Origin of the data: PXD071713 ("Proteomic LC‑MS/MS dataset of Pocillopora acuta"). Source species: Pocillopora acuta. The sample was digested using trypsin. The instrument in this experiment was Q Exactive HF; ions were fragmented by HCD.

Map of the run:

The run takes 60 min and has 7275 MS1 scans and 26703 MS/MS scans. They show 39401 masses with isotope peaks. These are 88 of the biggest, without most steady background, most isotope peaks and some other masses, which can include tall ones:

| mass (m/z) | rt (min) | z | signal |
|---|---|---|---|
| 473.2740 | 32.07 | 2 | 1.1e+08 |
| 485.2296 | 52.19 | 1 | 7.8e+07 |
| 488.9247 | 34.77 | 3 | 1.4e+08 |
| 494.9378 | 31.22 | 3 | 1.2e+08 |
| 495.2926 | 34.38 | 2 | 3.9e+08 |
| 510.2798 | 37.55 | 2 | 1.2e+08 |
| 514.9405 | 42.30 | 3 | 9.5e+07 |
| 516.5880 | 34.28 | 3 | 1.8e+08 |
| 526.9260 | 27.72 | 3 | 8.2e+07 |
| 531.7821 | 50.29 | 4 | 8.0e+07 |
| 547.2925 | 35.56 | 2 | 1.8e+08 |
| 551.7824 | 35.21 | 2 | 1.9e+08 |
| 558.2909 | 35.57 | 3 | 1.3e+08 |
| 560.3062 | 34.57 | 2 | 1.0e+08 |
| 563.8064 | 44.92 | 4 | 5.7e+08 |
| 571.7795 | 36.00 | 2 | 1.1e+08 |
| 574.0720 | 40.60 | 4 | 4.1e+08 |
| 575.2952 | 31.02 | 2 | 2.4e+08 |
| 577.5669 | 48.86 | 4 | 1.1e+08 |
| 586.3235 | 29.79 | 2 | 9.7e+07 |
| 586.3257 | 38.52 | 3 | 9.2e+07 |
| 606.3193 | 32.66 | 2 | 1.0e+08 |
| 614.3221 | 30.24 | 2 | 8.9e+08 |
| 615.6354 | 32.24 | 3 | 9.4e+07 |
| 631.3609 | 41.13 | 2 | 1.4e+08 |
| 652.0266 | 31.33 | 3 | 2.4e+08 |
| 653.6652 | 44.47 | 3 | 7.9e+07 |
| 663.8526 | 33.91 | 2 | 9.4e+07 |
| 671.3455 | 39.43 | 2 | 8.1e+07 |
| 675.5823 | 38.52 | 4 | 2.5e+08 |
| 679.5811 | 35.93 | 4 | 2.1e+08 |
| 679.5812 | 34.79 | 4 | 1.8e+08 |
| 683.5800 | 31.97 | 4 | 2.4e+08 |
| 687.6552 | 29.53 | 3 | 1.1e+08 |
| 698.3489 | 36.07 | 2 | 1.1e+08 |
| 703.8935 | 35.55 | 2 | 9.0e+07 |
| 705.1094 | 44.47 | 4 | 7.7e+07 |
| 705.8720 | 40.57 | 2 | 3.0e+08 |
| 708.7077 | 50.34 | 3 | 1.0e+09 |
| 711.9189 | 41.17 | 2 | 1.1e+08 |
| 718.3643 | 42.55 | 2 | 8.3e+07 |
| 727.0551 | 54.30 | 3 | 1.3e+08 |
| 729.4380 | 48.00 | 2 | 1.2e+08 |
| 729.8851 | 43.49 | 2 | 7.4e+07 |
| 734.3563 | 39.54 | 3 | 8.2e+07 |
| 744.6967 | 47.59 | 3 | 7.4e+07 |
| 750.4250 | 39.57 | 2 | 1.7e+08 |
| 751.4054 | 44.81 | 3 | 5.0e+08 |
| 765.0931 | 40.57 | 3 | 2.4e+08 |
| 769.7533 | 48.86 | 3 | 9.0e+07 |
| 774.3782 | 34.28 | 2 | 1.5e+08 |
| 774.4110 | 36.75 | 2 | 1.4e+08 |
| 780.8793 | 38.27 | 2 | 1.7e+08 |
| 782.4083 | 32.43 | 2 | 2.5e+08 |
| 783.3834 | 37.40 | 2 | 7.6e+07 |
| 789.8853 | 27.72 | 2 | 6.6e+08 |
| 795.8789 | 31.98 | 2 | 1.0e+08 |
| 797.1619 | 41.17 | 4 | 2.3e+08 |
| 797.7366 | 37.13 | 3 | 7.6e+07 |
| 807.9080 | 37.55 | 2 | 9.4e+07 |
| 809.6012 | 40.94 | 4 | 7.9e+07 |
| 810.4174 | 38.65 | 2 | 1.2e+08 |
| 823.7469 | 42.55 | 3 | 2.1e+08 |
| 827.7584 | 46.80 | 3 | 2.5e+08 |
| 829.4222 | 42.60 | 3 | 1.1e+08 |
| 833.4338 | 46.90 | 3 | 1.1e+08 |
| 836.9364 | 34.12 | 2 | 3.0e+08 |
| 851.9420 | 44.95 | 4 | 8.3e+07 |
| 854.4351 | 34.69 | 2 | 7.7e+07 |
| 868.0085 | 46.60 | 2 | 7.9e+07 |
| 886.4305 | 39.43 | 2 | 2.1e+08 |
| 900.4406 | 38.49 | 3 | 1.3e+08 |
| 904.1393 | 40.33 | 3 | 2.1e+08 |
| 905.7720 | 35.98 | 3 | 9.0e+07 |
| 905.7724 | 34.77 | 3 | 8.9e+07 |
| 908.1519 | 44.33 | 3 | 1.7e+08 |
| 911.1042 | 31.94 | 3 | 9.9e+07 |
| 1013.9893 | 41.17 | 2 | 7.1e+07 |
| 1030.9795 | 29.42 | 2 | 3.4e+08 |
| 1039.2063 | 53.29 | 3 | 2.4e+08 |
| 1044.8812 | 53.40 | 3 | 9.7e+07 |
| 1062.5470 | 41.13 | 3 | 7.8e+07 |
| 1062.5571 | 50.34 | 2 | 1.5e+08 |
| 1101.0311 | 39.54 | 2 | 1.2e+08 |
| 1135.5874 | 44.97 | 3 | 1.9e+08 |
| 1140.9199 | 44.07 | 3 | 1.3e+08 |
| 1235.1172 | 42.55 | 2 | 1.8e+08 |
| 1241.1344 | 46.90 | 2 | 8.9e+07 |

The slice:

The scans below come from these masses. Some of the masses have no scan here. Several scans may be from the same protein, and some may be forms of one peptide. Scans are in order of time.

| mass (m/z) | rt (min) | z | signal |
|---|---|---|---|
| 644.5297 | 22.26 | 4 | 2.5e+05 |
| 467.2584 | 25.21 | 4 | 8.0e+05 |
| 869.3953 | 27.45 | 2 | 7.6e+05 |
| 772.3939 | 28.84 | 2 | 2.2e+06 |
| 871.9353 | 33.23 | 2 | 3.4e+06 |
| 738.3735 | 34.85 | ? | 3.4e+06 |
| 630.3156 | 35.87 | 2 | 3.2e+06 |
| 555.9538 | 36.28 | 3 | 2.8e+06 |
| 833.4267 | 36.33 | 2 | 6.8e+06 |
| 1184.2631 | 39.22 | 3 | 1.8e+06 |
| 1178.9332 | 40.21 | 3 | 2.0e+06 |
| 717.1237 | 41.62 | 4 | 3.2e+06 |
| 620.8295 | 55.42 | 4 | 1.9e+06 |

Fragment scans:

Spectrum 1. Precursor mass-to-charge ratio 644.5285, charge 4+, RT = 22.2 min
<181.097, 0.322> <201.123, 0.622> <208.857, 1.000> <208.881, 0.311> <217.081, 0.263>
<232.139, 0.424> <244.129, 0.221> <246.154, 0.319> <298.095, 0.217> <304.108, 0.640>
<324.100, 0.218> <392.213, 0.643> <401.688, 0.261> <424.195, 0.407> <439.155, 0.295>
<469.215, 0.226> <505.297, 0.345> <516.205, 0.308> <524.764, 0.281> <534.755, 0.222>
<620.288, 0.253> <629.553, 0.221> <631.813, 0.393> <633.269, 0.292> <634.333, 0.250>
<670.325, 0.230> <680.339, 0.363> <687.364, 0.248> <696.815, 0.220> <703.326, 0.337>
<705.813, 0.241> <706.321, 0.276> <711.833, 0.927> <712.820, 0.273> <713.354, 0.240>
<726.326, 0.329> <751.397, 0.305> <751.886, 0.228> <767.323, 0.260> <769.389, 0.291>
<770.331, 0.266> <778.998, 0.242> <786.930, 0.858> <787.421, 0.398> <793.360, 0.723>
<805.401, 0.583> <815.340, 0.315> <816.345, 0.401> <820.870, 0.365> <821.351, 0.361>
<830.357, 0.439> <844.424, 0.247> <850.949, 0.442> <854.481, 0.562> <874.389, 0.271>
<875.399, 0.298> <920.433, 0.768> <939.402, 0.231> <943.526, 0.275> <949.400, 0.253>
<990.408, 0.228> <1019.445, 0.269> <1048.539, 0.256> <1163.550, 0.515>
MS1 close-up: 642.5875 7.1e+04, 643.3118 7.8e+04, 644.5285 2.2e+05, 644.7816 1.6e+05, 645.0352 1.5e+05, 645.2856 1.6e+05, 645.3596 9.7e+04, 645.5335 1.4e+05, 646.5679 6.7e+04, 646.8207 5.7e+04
Fragment assignments: 392.213 = y4, 505.297 = y5, 634.333 = y6, 805.401 = y8, 920.433 = y9, 1048.539 = y10, 524.764 = y10^2, 1163.550 = y11, 631.813 = y12^2, 711.833 = y13^2, 793.360 = y14^2, 821.351 = y21^3, 830.357 = b7, 990.408 = b8, 703.326 = y13-17^2
Ranking:
#1 IQC(+57.02)HGSFC(+57.02)YC(+57.02)VDKDGNEISGTK [99%]
Source protein: Uncharacterized protein (pdam_00011689, A0A3M6URF6, Pocillopora damicornis)

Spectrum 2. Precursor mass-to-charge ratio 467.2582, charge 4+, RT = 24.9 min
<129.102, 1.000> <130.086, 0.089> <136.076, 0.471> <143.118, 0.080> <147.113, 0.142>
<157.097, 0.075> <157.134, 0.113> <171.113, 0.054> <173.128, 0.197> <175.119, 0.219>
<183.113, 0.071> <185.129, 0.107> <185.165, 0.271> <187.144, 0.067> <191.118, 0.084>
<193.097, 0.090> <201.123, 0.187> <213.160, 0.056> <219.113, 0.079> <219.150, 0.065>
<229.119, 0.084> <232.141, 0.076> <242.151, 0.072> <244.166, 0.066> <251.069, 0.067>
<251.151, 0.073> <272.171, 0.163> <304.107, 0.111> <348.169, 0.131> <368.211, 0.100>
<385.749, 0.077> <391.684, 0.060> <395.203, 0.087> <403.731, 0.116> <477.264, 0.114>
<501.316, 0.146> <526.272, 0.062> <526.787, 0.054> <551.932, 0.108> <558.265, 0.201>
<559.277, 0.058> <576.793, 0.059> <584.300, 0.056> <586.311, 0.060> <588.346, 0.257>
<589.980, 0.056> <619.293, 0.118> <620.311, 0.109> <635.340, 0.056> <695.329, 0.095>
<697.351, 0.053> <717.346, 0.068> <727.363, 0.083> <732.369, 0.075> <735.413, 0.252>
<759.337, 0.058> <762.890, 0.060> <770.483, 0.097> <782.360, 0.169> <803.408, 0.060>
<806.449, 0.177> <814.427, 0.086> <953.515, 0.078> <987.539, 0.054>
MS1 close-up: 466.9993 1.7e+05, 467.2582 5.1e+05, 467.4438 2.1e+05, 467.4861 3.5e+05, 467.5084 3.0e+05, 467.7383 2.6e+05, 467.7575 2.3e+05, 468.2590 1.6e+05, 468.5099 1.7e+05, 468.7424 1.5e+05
Fragment assignments: 175.119 = y1, 272.171 = y2, 501.316 = y4, 588.346 = y5, 735.413 = y6, 368.211 = y6^2, 806.449 = y7, 403.731 = y7^2, 953.515 = y8, 477.264 = y8^2, 586.311 = b5, 814.427 = b7, 242.151 = y4-18^2
Ranking:
#1 VKDKDVEVFAFSTKPR [99%]
Source protein: Uncharacterized protein (pdam_00011689, A0A3M6URF6, Pocillopora damicornis)
Likely co-fragmented peptide: VIGYGHSTGVLSHYYGR, charge 4, m/z 467.24; its peaks: 213.160 = b2, 232.141 = y2, 395.203 = y3, 558.265 = y4, 695.329 = y5, 782.360 = y6

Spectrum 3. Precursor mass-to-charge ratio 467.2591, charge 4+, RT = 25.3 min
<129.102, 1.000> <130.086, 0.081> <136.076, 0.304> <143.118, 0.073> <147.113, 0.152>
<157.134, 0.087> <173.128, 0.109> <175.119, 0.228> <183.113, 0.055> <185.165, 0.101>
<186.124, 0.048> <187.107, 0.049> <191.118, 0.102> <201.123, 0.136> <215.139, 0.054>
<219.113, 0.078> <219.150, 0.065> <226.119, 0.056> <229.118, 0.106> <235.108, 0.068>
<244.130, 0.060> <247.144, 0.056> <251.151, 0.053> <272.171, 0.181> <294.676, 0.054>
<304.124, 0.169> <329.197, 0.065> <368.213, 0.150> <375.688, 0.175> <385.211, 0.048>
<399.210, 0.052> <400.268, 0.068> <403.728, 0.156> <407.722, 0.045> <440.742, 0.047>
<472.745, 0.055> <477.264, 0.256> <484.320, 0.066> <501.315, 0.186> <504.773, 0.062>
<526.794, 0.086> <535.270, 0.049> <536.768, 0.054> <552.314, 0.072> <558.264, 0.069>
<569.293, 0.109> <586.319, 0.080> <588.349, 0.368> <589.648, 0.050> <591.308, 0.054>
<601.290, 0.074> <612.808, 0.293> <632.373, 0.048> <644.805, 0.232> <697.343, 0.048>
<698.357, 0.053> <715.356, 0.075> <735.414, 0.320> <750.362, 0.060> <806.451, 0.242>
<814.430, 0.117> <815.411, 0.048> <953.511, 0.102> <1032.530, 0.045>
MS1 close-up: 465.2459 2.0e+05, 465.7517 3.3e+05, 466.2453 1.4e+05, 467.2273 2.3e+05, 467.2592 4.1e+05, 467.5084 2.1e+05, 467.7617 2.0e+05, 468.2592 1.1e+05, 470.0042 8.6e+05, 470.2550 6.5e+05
Same precursor as scan 2 and at about the same time. The peaks in common include scan 2's y4, y5, y6, y6^2, y7, y7^2, y8 and y8^2.
Fragment assignments: 175.119 = y1, 272.171 = y2, 400.268 = y3, 501.315 = y4, 588.349 = y5, 294.676 = y5^2, 735.414 = y6, 368.213 = y6^2, 806.451 = y7, 403.728 = y7^2, 953.511 = y8, 477.264 = y8^2, 526.794 = y9^2, 591.308 = y10^2, 698.357 = y12^2, 589.648 = y15^3, 586.319 = b5, 814.430 = b7, 407.722 = b7^2, 569.293 = b5-17, 399.210 = b7-17^2
Ranking:
#1 VKDKDVEVFAFSTKPR [99%]
Source protein: Uncharacterized protein (pdam_00011689, A0A3M6URF6, Pocillopora damicornis)

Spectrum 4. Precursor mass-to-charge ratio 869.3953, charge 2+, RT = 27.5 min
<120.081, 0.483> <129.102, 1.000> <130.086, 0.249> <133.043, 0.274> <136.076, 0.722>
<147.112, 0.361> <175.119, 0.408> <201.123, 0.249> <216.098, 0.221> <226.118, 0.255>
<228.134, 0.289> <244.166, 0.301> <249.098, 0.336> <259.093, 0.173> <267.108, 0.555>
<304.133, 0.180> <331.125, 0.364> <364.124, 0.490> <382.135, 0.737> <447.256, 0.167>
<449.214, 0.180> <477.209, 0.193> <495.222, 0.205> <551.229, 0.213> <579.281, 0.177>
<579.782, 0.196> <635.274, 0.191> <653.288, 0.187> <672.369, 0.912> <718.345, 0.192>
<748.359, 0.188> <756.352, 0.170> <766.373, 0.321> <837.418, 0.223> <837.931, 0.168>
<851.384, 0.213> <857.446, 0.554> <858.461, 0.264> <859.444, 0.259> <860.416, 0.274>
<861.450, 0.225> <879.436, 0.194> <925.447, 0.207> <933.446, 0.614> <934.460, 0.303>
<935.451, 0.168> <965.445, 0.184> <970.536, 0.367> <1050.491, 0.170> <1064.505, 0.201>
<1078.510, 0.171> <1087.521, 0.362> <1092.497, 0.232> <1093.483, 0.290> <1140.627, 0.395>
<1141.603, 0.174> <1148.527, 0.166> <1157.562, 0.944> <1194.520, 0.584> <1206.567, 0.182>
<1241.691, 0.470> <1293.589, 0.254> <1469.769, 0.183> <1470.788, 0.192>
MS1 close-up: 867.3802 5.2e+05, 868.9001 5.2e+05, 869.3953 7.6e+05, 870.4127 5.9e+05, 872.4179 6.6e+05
Fragment assignments: 175.119 = y1, 933.446 = y9, 1093.483 = y10, 1194.520 = y11, 1293.589 = y12, 216.098 = b2, 331.125 = b3, 133.043 = Imm-C(cam)
Ranking:
#1 SQDIVTC(+57.02)PGMGSDLTR isolated at M+1 [90%]
Source protein: Uncharacterized protein (pdam_00011689, A0A3M6URF6, Pocillopora damicornis)

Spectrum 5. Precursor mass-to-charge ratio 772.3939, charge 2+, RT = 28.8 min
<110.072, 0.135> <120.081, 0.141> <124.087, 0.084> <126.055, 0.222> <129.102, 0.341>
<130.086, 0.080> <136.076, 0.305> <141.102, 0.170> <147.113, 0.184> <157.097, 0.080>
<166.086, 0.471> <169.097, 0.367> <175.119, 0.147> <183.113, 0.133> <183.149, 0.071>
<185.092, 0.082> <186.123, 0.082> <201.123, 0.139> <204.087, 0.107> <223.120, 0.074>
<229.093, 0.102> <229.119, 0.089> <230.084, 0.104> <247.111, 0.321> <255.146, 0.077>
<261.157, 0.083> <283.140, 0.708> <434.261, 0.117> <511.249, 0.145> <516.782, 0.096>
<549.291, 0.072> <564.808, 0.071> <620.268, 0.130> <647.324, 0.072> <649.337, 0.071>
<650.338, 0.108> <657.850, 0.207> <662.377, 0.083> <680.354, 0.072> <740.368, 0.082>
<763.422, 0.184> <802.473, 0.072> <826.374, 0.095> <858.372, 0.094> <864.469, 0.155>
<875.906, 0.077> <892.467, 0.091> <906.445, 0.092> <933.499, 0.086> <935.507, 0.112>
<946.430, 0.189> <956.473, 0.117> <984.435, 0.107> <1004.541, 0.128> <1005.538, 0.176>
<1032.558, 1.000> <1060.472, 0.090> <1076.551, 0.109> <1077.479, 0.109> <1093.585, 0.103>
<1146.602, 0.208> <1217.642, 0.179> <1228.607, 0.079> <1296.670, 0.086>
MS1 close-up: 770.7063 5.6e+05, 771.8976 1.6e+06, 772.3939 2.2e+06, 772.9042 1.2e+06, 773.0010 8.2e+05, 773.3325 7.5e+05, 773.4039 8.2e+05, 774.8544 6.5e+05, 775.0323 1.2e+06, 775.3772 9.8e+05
Fragment assignments: 147.113 = y1, 620.268 = y5, 946.430 = y8, 1060.472 = y9, 201.123 = b2, 129.102 = y1-18, 130.086 = y1-17, 183.113 = b2-18, 1004.541 = b10-17
Ranking:
#1 LSLGINPQTPDC(+57.02)TK [90%]
Source protein: Uncharacterized protein (pdam_00011689, A0A3M6URF6, Pocillopora damicornis)

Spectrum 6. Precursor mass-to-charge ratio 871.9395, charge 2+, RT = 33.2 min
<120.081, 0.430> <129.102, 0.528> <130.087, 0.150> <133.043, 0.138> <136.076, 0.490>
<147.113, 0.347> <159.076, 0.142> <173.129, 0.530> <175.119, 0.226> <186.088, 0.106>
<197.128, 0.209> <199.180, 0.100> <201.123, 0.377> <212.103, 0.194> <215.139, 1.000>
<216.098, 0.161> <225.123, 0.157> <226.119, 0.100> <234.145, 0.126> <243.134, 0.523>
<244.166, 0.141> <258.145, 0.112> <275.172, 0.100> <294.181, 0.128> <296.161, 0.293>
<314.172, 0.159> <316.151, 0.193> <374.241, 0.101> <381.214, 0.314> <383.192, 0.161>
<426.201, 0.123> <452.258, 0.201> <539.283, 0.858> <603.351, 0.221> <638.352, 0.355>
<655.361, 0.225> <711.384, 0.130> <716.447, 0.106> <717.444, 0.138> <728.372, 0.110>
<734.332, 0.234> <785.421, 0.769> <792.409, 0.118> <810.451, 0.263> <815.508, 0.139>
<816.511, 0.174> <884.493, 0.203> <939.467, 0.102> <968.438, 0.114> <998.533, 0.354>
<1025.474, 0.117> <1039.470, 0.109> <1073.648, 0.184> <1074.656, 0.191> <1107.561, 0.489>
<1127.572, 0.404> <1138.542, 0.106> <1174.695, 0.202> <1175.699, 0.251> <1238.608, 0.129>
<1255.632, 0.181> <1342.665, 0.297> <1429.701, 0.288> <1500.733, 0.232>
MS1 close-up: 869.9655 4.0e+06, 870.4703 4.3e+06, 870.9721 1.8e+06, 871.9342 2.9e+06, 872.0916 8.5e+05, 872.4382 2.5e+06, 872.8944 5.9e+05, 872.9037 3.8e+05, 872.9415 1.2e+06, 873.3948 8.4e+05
Fragment assignments: 147.113 = y1, 294.181 = y2, 381.214 = y3, 539.283 = y5, 638.352 = y6, 785.421 = y7, 884.493 = y8, 998.533 = y9, 1127.572 = y10, 1255.632 = y11, 1342.665 = y12, 1429.701 = y13, 1500.733 = y14, 243.134 = b2, 314.172 = b3, 129.102 = y1-18, 130.087 = y1-17, 1238.608 = y11-17, 225.123 = b2-18, 296.161 = b3-18, 383.192 = b4-18, 215.139 = a2, 159.076 = internal AS, 216.098 = internal SQ, 258.145 = internal VSA, 120.081 = Imm-F
Ranking:
#1 EIASSQENVFVSASFK [90%]
Source protein: Uncharacterized protein (pdam_00011689, A0A3M6URF6, Pocillopora damicornis)

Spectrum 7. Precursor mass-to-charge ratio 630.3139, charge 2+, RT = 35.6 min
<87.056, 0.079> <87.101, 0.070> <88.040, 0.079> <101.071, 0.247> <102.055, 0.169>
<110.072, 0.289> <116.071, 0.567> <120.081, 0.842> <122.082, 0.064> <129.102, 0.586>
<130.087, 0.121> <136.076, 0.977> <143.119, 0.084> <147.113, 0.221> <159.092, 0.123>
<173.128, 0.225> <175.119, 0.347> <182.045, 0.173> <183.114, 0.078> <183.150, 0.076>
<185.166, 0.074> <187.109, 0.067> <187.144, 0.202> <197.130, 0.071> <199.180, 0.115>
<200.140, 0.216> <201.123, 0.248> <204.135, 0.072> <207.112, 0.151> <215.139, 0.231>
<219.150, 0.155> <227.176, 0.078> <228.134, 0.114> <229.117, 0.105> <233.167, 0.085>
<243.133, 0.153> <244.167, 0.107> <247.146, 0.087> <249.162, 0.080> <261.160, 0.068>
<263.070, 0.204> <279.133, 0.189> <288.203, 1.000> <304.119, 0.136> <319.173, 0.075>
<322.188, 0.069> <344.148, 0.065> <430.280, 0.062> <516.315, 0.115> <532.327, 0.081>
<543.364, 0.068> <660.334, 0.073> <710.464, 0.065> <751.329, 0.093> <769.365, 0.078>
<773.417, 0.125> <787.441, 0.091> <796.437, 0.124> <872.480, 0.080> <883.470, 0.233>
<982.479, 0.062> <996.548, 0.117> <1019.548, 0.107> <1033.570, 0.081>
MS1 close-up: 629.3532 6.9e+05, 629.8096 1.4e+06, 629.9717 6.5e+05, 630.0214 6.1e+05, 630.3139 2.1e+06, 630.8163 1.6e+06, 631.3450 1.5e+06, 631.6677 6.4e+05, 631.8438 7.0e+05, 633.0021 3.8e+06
Fragment assignments: 175.119 = y1, 322.188 = y2, 532.327 = y4, 796.437 = y6, 883.470 = y7, 996.548 = y8, 263.070 = b2, 88.040 = a1, 120.081 = Imm-F, 136.076 = Imm-Y
Ranking:
#1 DM(+15.99)ISYTPLFR isolated at M+1 [80%]
#2 other [20%]
Source protein: Uncharacterized protein (pdam_00011689, A0A3M6URF6, Pocillopora damicornis), if the peptide is right

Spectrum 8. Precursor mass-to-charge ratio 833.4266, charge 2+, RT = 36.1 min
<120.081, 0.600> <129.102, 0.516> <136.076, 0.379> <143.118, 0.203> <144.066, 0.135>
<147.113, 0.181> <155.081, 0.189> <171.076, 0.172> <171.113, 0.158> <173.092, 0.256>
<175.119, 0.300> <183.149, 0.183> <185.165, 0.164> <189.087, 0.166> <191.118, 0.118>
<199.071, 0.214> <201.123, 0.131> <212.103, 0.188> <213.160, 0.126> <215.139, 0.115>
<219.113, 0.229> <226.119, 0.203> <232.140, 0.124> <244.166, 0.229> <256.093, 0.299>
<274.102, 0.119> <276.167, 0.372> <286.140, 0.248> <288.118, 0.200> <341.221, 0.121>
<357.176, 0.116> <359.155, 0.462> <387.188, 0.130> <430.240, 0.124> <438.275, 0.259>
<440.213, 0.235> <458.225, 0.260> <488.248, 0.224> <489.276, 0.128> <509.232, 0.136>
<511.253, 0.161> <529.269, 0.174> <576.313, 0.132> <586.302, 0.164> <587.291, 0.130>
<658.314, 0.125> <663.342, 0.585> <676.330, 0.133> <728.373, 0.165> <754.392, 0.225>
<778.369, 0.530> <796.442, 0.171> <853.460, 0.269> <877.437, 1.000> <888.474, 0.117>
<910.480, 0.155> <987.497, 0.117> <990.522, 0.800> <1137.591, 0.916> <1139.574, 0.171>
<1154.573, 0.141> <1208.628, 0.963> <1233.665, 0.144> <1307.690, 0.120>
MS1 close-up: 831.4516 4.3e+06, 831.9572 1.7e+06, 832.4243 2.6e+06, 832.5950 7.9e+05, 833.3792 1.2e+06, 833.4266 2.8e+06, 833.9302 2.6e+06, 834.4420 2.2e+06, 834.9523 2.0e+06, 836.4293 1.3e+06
Fragment assignments: 175.119 = y1, 232.140 = y2, 489.276 = y5, 576.313 = y6, 663.342 = y7, 778.369 = y8, 877.437 = y9, 990.522 = y10, 1137.591 = y11, 1208.628 = y12, 1307.690 = y13, 173.092 = b2, 359.155 = b4, 458.225 = b5, 676.330 = b7, 155.081 = b2-18, 226.119 = b3-18, 440.213 = b5-18, 511.253 = b6-18, 658.314 = b7-18, 143.118 = internal VA-28, 171.113 = internal VA, 185.165 = internal IV-28, 191.118 = internal AF-28, 201.123 = internal SI, 213.160 = internal IV, 219.113 = internal AF, 286.140 = internal ADV, 288.118 = internal TAD, 357.176 = internal ADVA, 387.188 = internal TADV, 120.081 = Imm-F
Ranking:
#1 ATADVAFIVDSSGSIGR [99%]
Source protein: Uncharacterized protein (pdam_00011689, A0A3M6URF6, Pocillopora damicornis)

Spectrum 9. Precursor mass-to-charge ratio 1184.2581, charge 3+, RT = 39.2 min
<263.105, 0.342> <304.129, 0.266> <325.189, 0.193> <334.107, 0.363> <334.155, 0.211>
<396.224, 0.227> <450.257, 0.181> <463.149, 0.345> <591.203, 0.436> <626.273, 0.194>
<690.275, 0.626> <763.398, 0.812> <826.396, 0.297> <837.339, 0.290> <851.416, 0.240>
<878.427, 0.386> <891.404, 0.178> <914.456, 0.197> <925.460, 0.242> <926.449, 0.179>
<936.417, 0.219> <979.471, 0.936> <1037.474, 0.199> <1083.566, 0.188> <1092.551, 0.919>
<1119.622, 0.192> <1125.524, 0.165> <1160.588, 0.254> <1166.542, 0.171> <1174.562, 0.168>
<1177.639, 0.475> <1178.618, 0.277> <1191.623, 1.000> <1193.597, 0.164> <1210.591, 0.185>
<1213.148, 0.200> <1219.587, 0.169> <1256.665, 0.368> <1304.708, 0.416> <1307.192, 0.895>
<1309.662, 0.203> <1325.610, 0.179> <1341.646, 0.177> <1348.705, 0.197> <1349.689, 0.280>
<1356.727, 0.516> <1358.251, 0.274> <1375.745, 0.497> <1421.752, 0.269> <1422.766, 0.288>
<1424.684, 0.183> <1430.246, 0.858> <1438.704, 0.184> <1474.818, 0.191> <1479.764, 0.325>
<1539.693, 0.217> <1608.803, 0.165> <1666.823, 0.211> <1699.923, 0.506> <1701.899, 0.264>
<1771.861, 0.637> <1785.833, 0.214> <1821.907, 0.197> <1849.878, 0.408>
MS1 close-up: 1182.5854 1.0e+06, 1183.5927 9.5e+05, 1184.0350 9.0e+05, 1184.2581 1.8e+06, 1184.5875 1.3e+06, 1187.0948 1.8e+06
Fragment assignments: 450.257 = y4, 763.398 = y7, 878.427 = y8, 979.471 = y9, 1092.551 = y10, 1191.623 = y11, 1304.708 = y12, 1375.745 = y13, 1474.818 = y14, 1699.923 = y16, 1177.639 = y22^2, 1213.148 = y23^2, 1256.665 = y24^2, 1307.192 = y25^2, 1356.727 = y26^2, 1430.246 = y27^2, 334.107 = b3, 463.149 = b4, 591.203 = b5, 690.275 = b6, 837.339 = b7, 936.417 = b8, 1037.474 = b9, 1539.693 = b14, 1849.878 = b17, 1421.752 = y27-17^2, 325.189 = internal VPQ, 396.224 = internal PQVA
Ranking:
#1 M(+15.99)ADEQVFVTSAGMRPNVPQVAIVITDGQQTTTK isolated at M+2 [99%]
Source protein: Uncharacterized protein (pdam_00011689, A0A3M6URF6, Pocillopora damicornis)

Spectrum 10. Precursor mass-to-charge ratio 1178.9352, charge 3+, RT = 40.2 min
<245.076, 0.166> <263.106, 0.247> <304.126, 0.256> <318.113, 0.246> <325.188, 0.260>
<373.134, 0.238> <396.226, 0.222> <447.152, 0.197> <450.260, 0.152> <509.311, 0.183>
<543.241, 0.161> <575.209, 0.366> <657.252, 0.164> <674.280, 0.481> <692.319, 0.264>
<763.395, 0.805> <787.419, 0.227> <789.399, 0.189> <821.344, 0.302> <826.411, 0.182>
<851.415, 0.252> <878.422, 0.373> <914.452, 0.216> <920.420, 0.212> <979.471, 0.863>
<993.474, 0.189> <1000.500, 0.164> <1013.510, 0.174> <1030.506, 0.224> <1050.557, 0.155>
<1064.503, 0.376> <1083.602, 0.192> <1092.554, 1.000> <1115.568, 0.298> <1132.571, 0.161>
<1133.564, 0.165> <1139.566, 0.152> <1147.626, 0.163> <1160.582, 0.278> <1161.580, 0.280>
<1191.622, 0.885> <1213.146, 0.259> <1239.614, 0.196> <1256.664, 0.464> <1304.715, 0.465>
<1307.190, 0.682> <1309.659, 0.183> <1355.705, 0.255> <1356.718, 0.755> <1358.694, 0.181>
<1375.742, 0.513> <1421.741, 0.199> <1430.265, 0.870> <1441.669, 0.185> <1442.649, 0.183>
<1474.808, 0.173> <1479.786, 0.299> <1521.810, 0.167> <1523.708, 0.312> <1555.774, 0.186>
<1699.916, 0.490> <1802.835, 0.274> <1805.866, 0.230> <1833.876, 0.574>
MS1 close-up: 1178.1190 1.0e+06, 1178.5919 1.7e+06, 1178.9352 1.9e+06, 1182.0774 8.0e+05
Fragment assignments: 450.260 = y4, 763.395 = y7, 878.422 = y8, 979.471 = y9, 1092.554 = y10, 1191.622 = y11, 1304.715 = y12, 1375.742 = y13, 1474.808 = y14, 1699.916 = y16, 1083.602 = y20^2, 1213.146 = y23^2, 1256.664 = y24^2, 1307.190 = y25^2, 1356.718 = y26^2, 1430.265 = y27^2, 1479.786 = y28^2, 318.113 = b3, 447.152 = b4, 575.209 = b5, 674.280 = b6, 821.344 = b7, 920.420 = b8, 1523.708 = b14, 1833.876 = b17, 1358.694 = y13-17, 1421.741 = y27-17^2, 657.252 = b6-17, 1805.866 = a17, 245.076 = internal DE, 325.188 = internal VPQ, 373.134 = internal DEQ, 396.226 = internal PQVA, 509.311 = internal PQVAI
Ranking:
#1 MADEQVFVTSAGMRPNVPQVAIVITDGQQTTTK isolated at M+2 [99%]
Source protein: Uncharacterized protein (pdam_00011689, A0A3M6URF6, Pocillopora damicornis)

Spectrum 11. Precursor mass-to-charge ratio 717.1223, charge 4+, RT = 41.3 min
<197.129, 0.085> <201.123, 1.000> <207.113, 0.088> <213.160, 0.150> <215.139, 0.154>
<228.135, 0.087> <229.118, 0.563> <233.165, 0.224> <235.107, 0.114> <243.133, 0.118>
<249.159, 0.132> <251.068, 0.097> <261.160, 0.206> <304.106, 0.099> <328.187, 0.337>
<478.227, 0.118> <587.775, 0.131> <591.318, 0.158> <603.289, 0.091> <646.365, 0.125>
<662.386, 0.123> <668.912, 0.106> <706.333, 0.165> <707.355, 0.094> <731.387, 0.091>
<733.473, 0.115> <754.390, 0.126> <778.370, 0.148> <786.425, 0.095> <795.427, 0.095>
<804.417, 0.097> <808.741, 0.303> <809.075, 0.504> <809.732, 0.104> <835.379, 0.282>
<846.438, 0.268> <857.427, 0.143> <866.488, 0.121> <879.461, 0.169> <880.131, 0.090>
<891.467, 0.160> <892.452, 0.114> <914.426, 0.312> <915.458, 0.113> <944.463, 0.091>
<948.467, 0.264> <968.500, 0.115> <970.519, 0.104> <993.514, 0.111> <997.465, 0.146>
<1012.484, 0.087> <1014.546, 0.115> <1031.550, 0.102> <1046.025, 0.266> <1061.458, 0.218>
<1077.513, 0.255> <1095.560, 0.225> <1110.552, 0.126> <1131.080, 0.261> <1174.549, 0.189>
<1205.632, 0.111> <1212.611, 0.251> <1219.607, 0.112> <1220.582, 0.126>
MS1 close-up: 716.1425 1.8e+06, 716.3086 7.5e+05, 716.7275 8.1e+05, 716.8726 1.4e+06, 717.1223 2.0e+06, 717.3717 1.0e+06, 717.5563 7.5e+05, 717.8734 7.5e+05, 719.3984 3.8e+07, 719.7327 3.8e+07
Fragment assignments: 478.227 = y4, 591.318 = y5, 706.333 = y6, 835.379 = y7, 948.467 = y8, 1077.513 = y9, 1046.025 = y18^2, 1095.560 = y19^2, 1131.080 = y20^2, 754.390 = y20^3, 1212.611 = y21^2, 808.741 = y21^3, 846.438 = y22^3, 879.461 = y23^3, 229.118 = b2, 328.187 = b3, 707.355 = y12-18^2, 201.123 = a2, 197.129 = internal LT-18, 207.113 = internal YA-28, 213.160 = internal IV, 215.139 = internal LT, 228.135 = internal AVG, 235.107 = internal YA, 243.133 = internal EL, 809.075 = y21^3 M+1
Ranking:
#1 DIVIYAVGVRPYSPEKELEDLTSDR isolated at M+1 [99%]
Source protein: Uncharacterized protein (pdam_00011689, A0A3M6URF6, Pocillopora damicornis)

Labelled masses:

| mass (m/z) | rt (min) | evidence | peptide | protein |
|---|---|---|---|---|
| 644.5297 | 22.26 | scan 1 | IQC(+57.02)HGSFC(+57.02)YC(+57.02)VDKDGNEISGTK | Uncharacterized protein (A0A3M6URF6) |
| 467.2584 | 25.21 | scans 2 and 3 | VKDKDVEVFAFSTKPR | Uncharacterized protein (A0A3M6URF6) |
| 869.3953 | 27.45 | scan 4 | SQDIVTC(+57.02)PGMGSDLTR isolated at M+1 | Uncharacterized protein (A0A3M6URF6) |
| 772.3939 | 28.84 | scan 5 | LSLGINPQTPDC(+57.02)TK | Uncharacterized protein (A0A3M6URF6) |
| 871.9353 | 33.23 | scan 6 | EIASSQENVFVSASFK | Uncharacterized protein (A0A3M6URF6) |
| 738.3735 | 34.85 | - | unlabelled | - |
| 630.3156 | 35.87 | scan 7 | DM(+15.99)ISYTPLFR isolated at M+1 (uncertain) | Uncharacterized protein (A0A3M6URF6), if the peptide is right |
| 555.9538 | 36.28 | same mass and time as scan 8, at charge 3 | ATADVAFIVDSSGSIGR | Uncharacterized protein (A0A3M6URF6) |
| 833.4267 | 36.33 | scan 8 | ATADVAFIVDSSGSIGR | Uncharacterized protein (A0A3M6URF6) |
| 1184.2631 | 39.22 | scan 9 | M(+15.99)ADEQVFVTSAGMRPNVPQVAIVITDGQQTTTK isolated at M+2 | Uncharacterized protein (A0A3M6URF6) |
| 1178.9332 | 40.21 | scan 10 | MADEQVFVTSAGMRPNVPQVAIVITDGQQTTTK isolated at M+2 | Uncharacterized protein (A0A3M6URF6) |
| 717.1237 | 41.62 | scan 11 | DIVIYAVGVRPYSPEKELEDLTSDR isolated at M+1 | Uncharacterized protein (A0A3M6URF6) |
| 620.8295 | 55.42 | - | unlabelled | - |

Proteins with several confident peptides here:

- Scans 1, 2, 3, 4, 5, 6, 8, 9, 10 and 11: 8 peptides of Uncharacterized protein (pdam_00011689, A0A3M6URF6, Pocillopora damicornis). These scans cover residues 3883-3898, 4667-4680, 6036-6057, 6480-6495, 7079-7103, 8442-8457, 8496-8512 and 8588-8620 of its 9240 residues. Scan 7 may belong here too.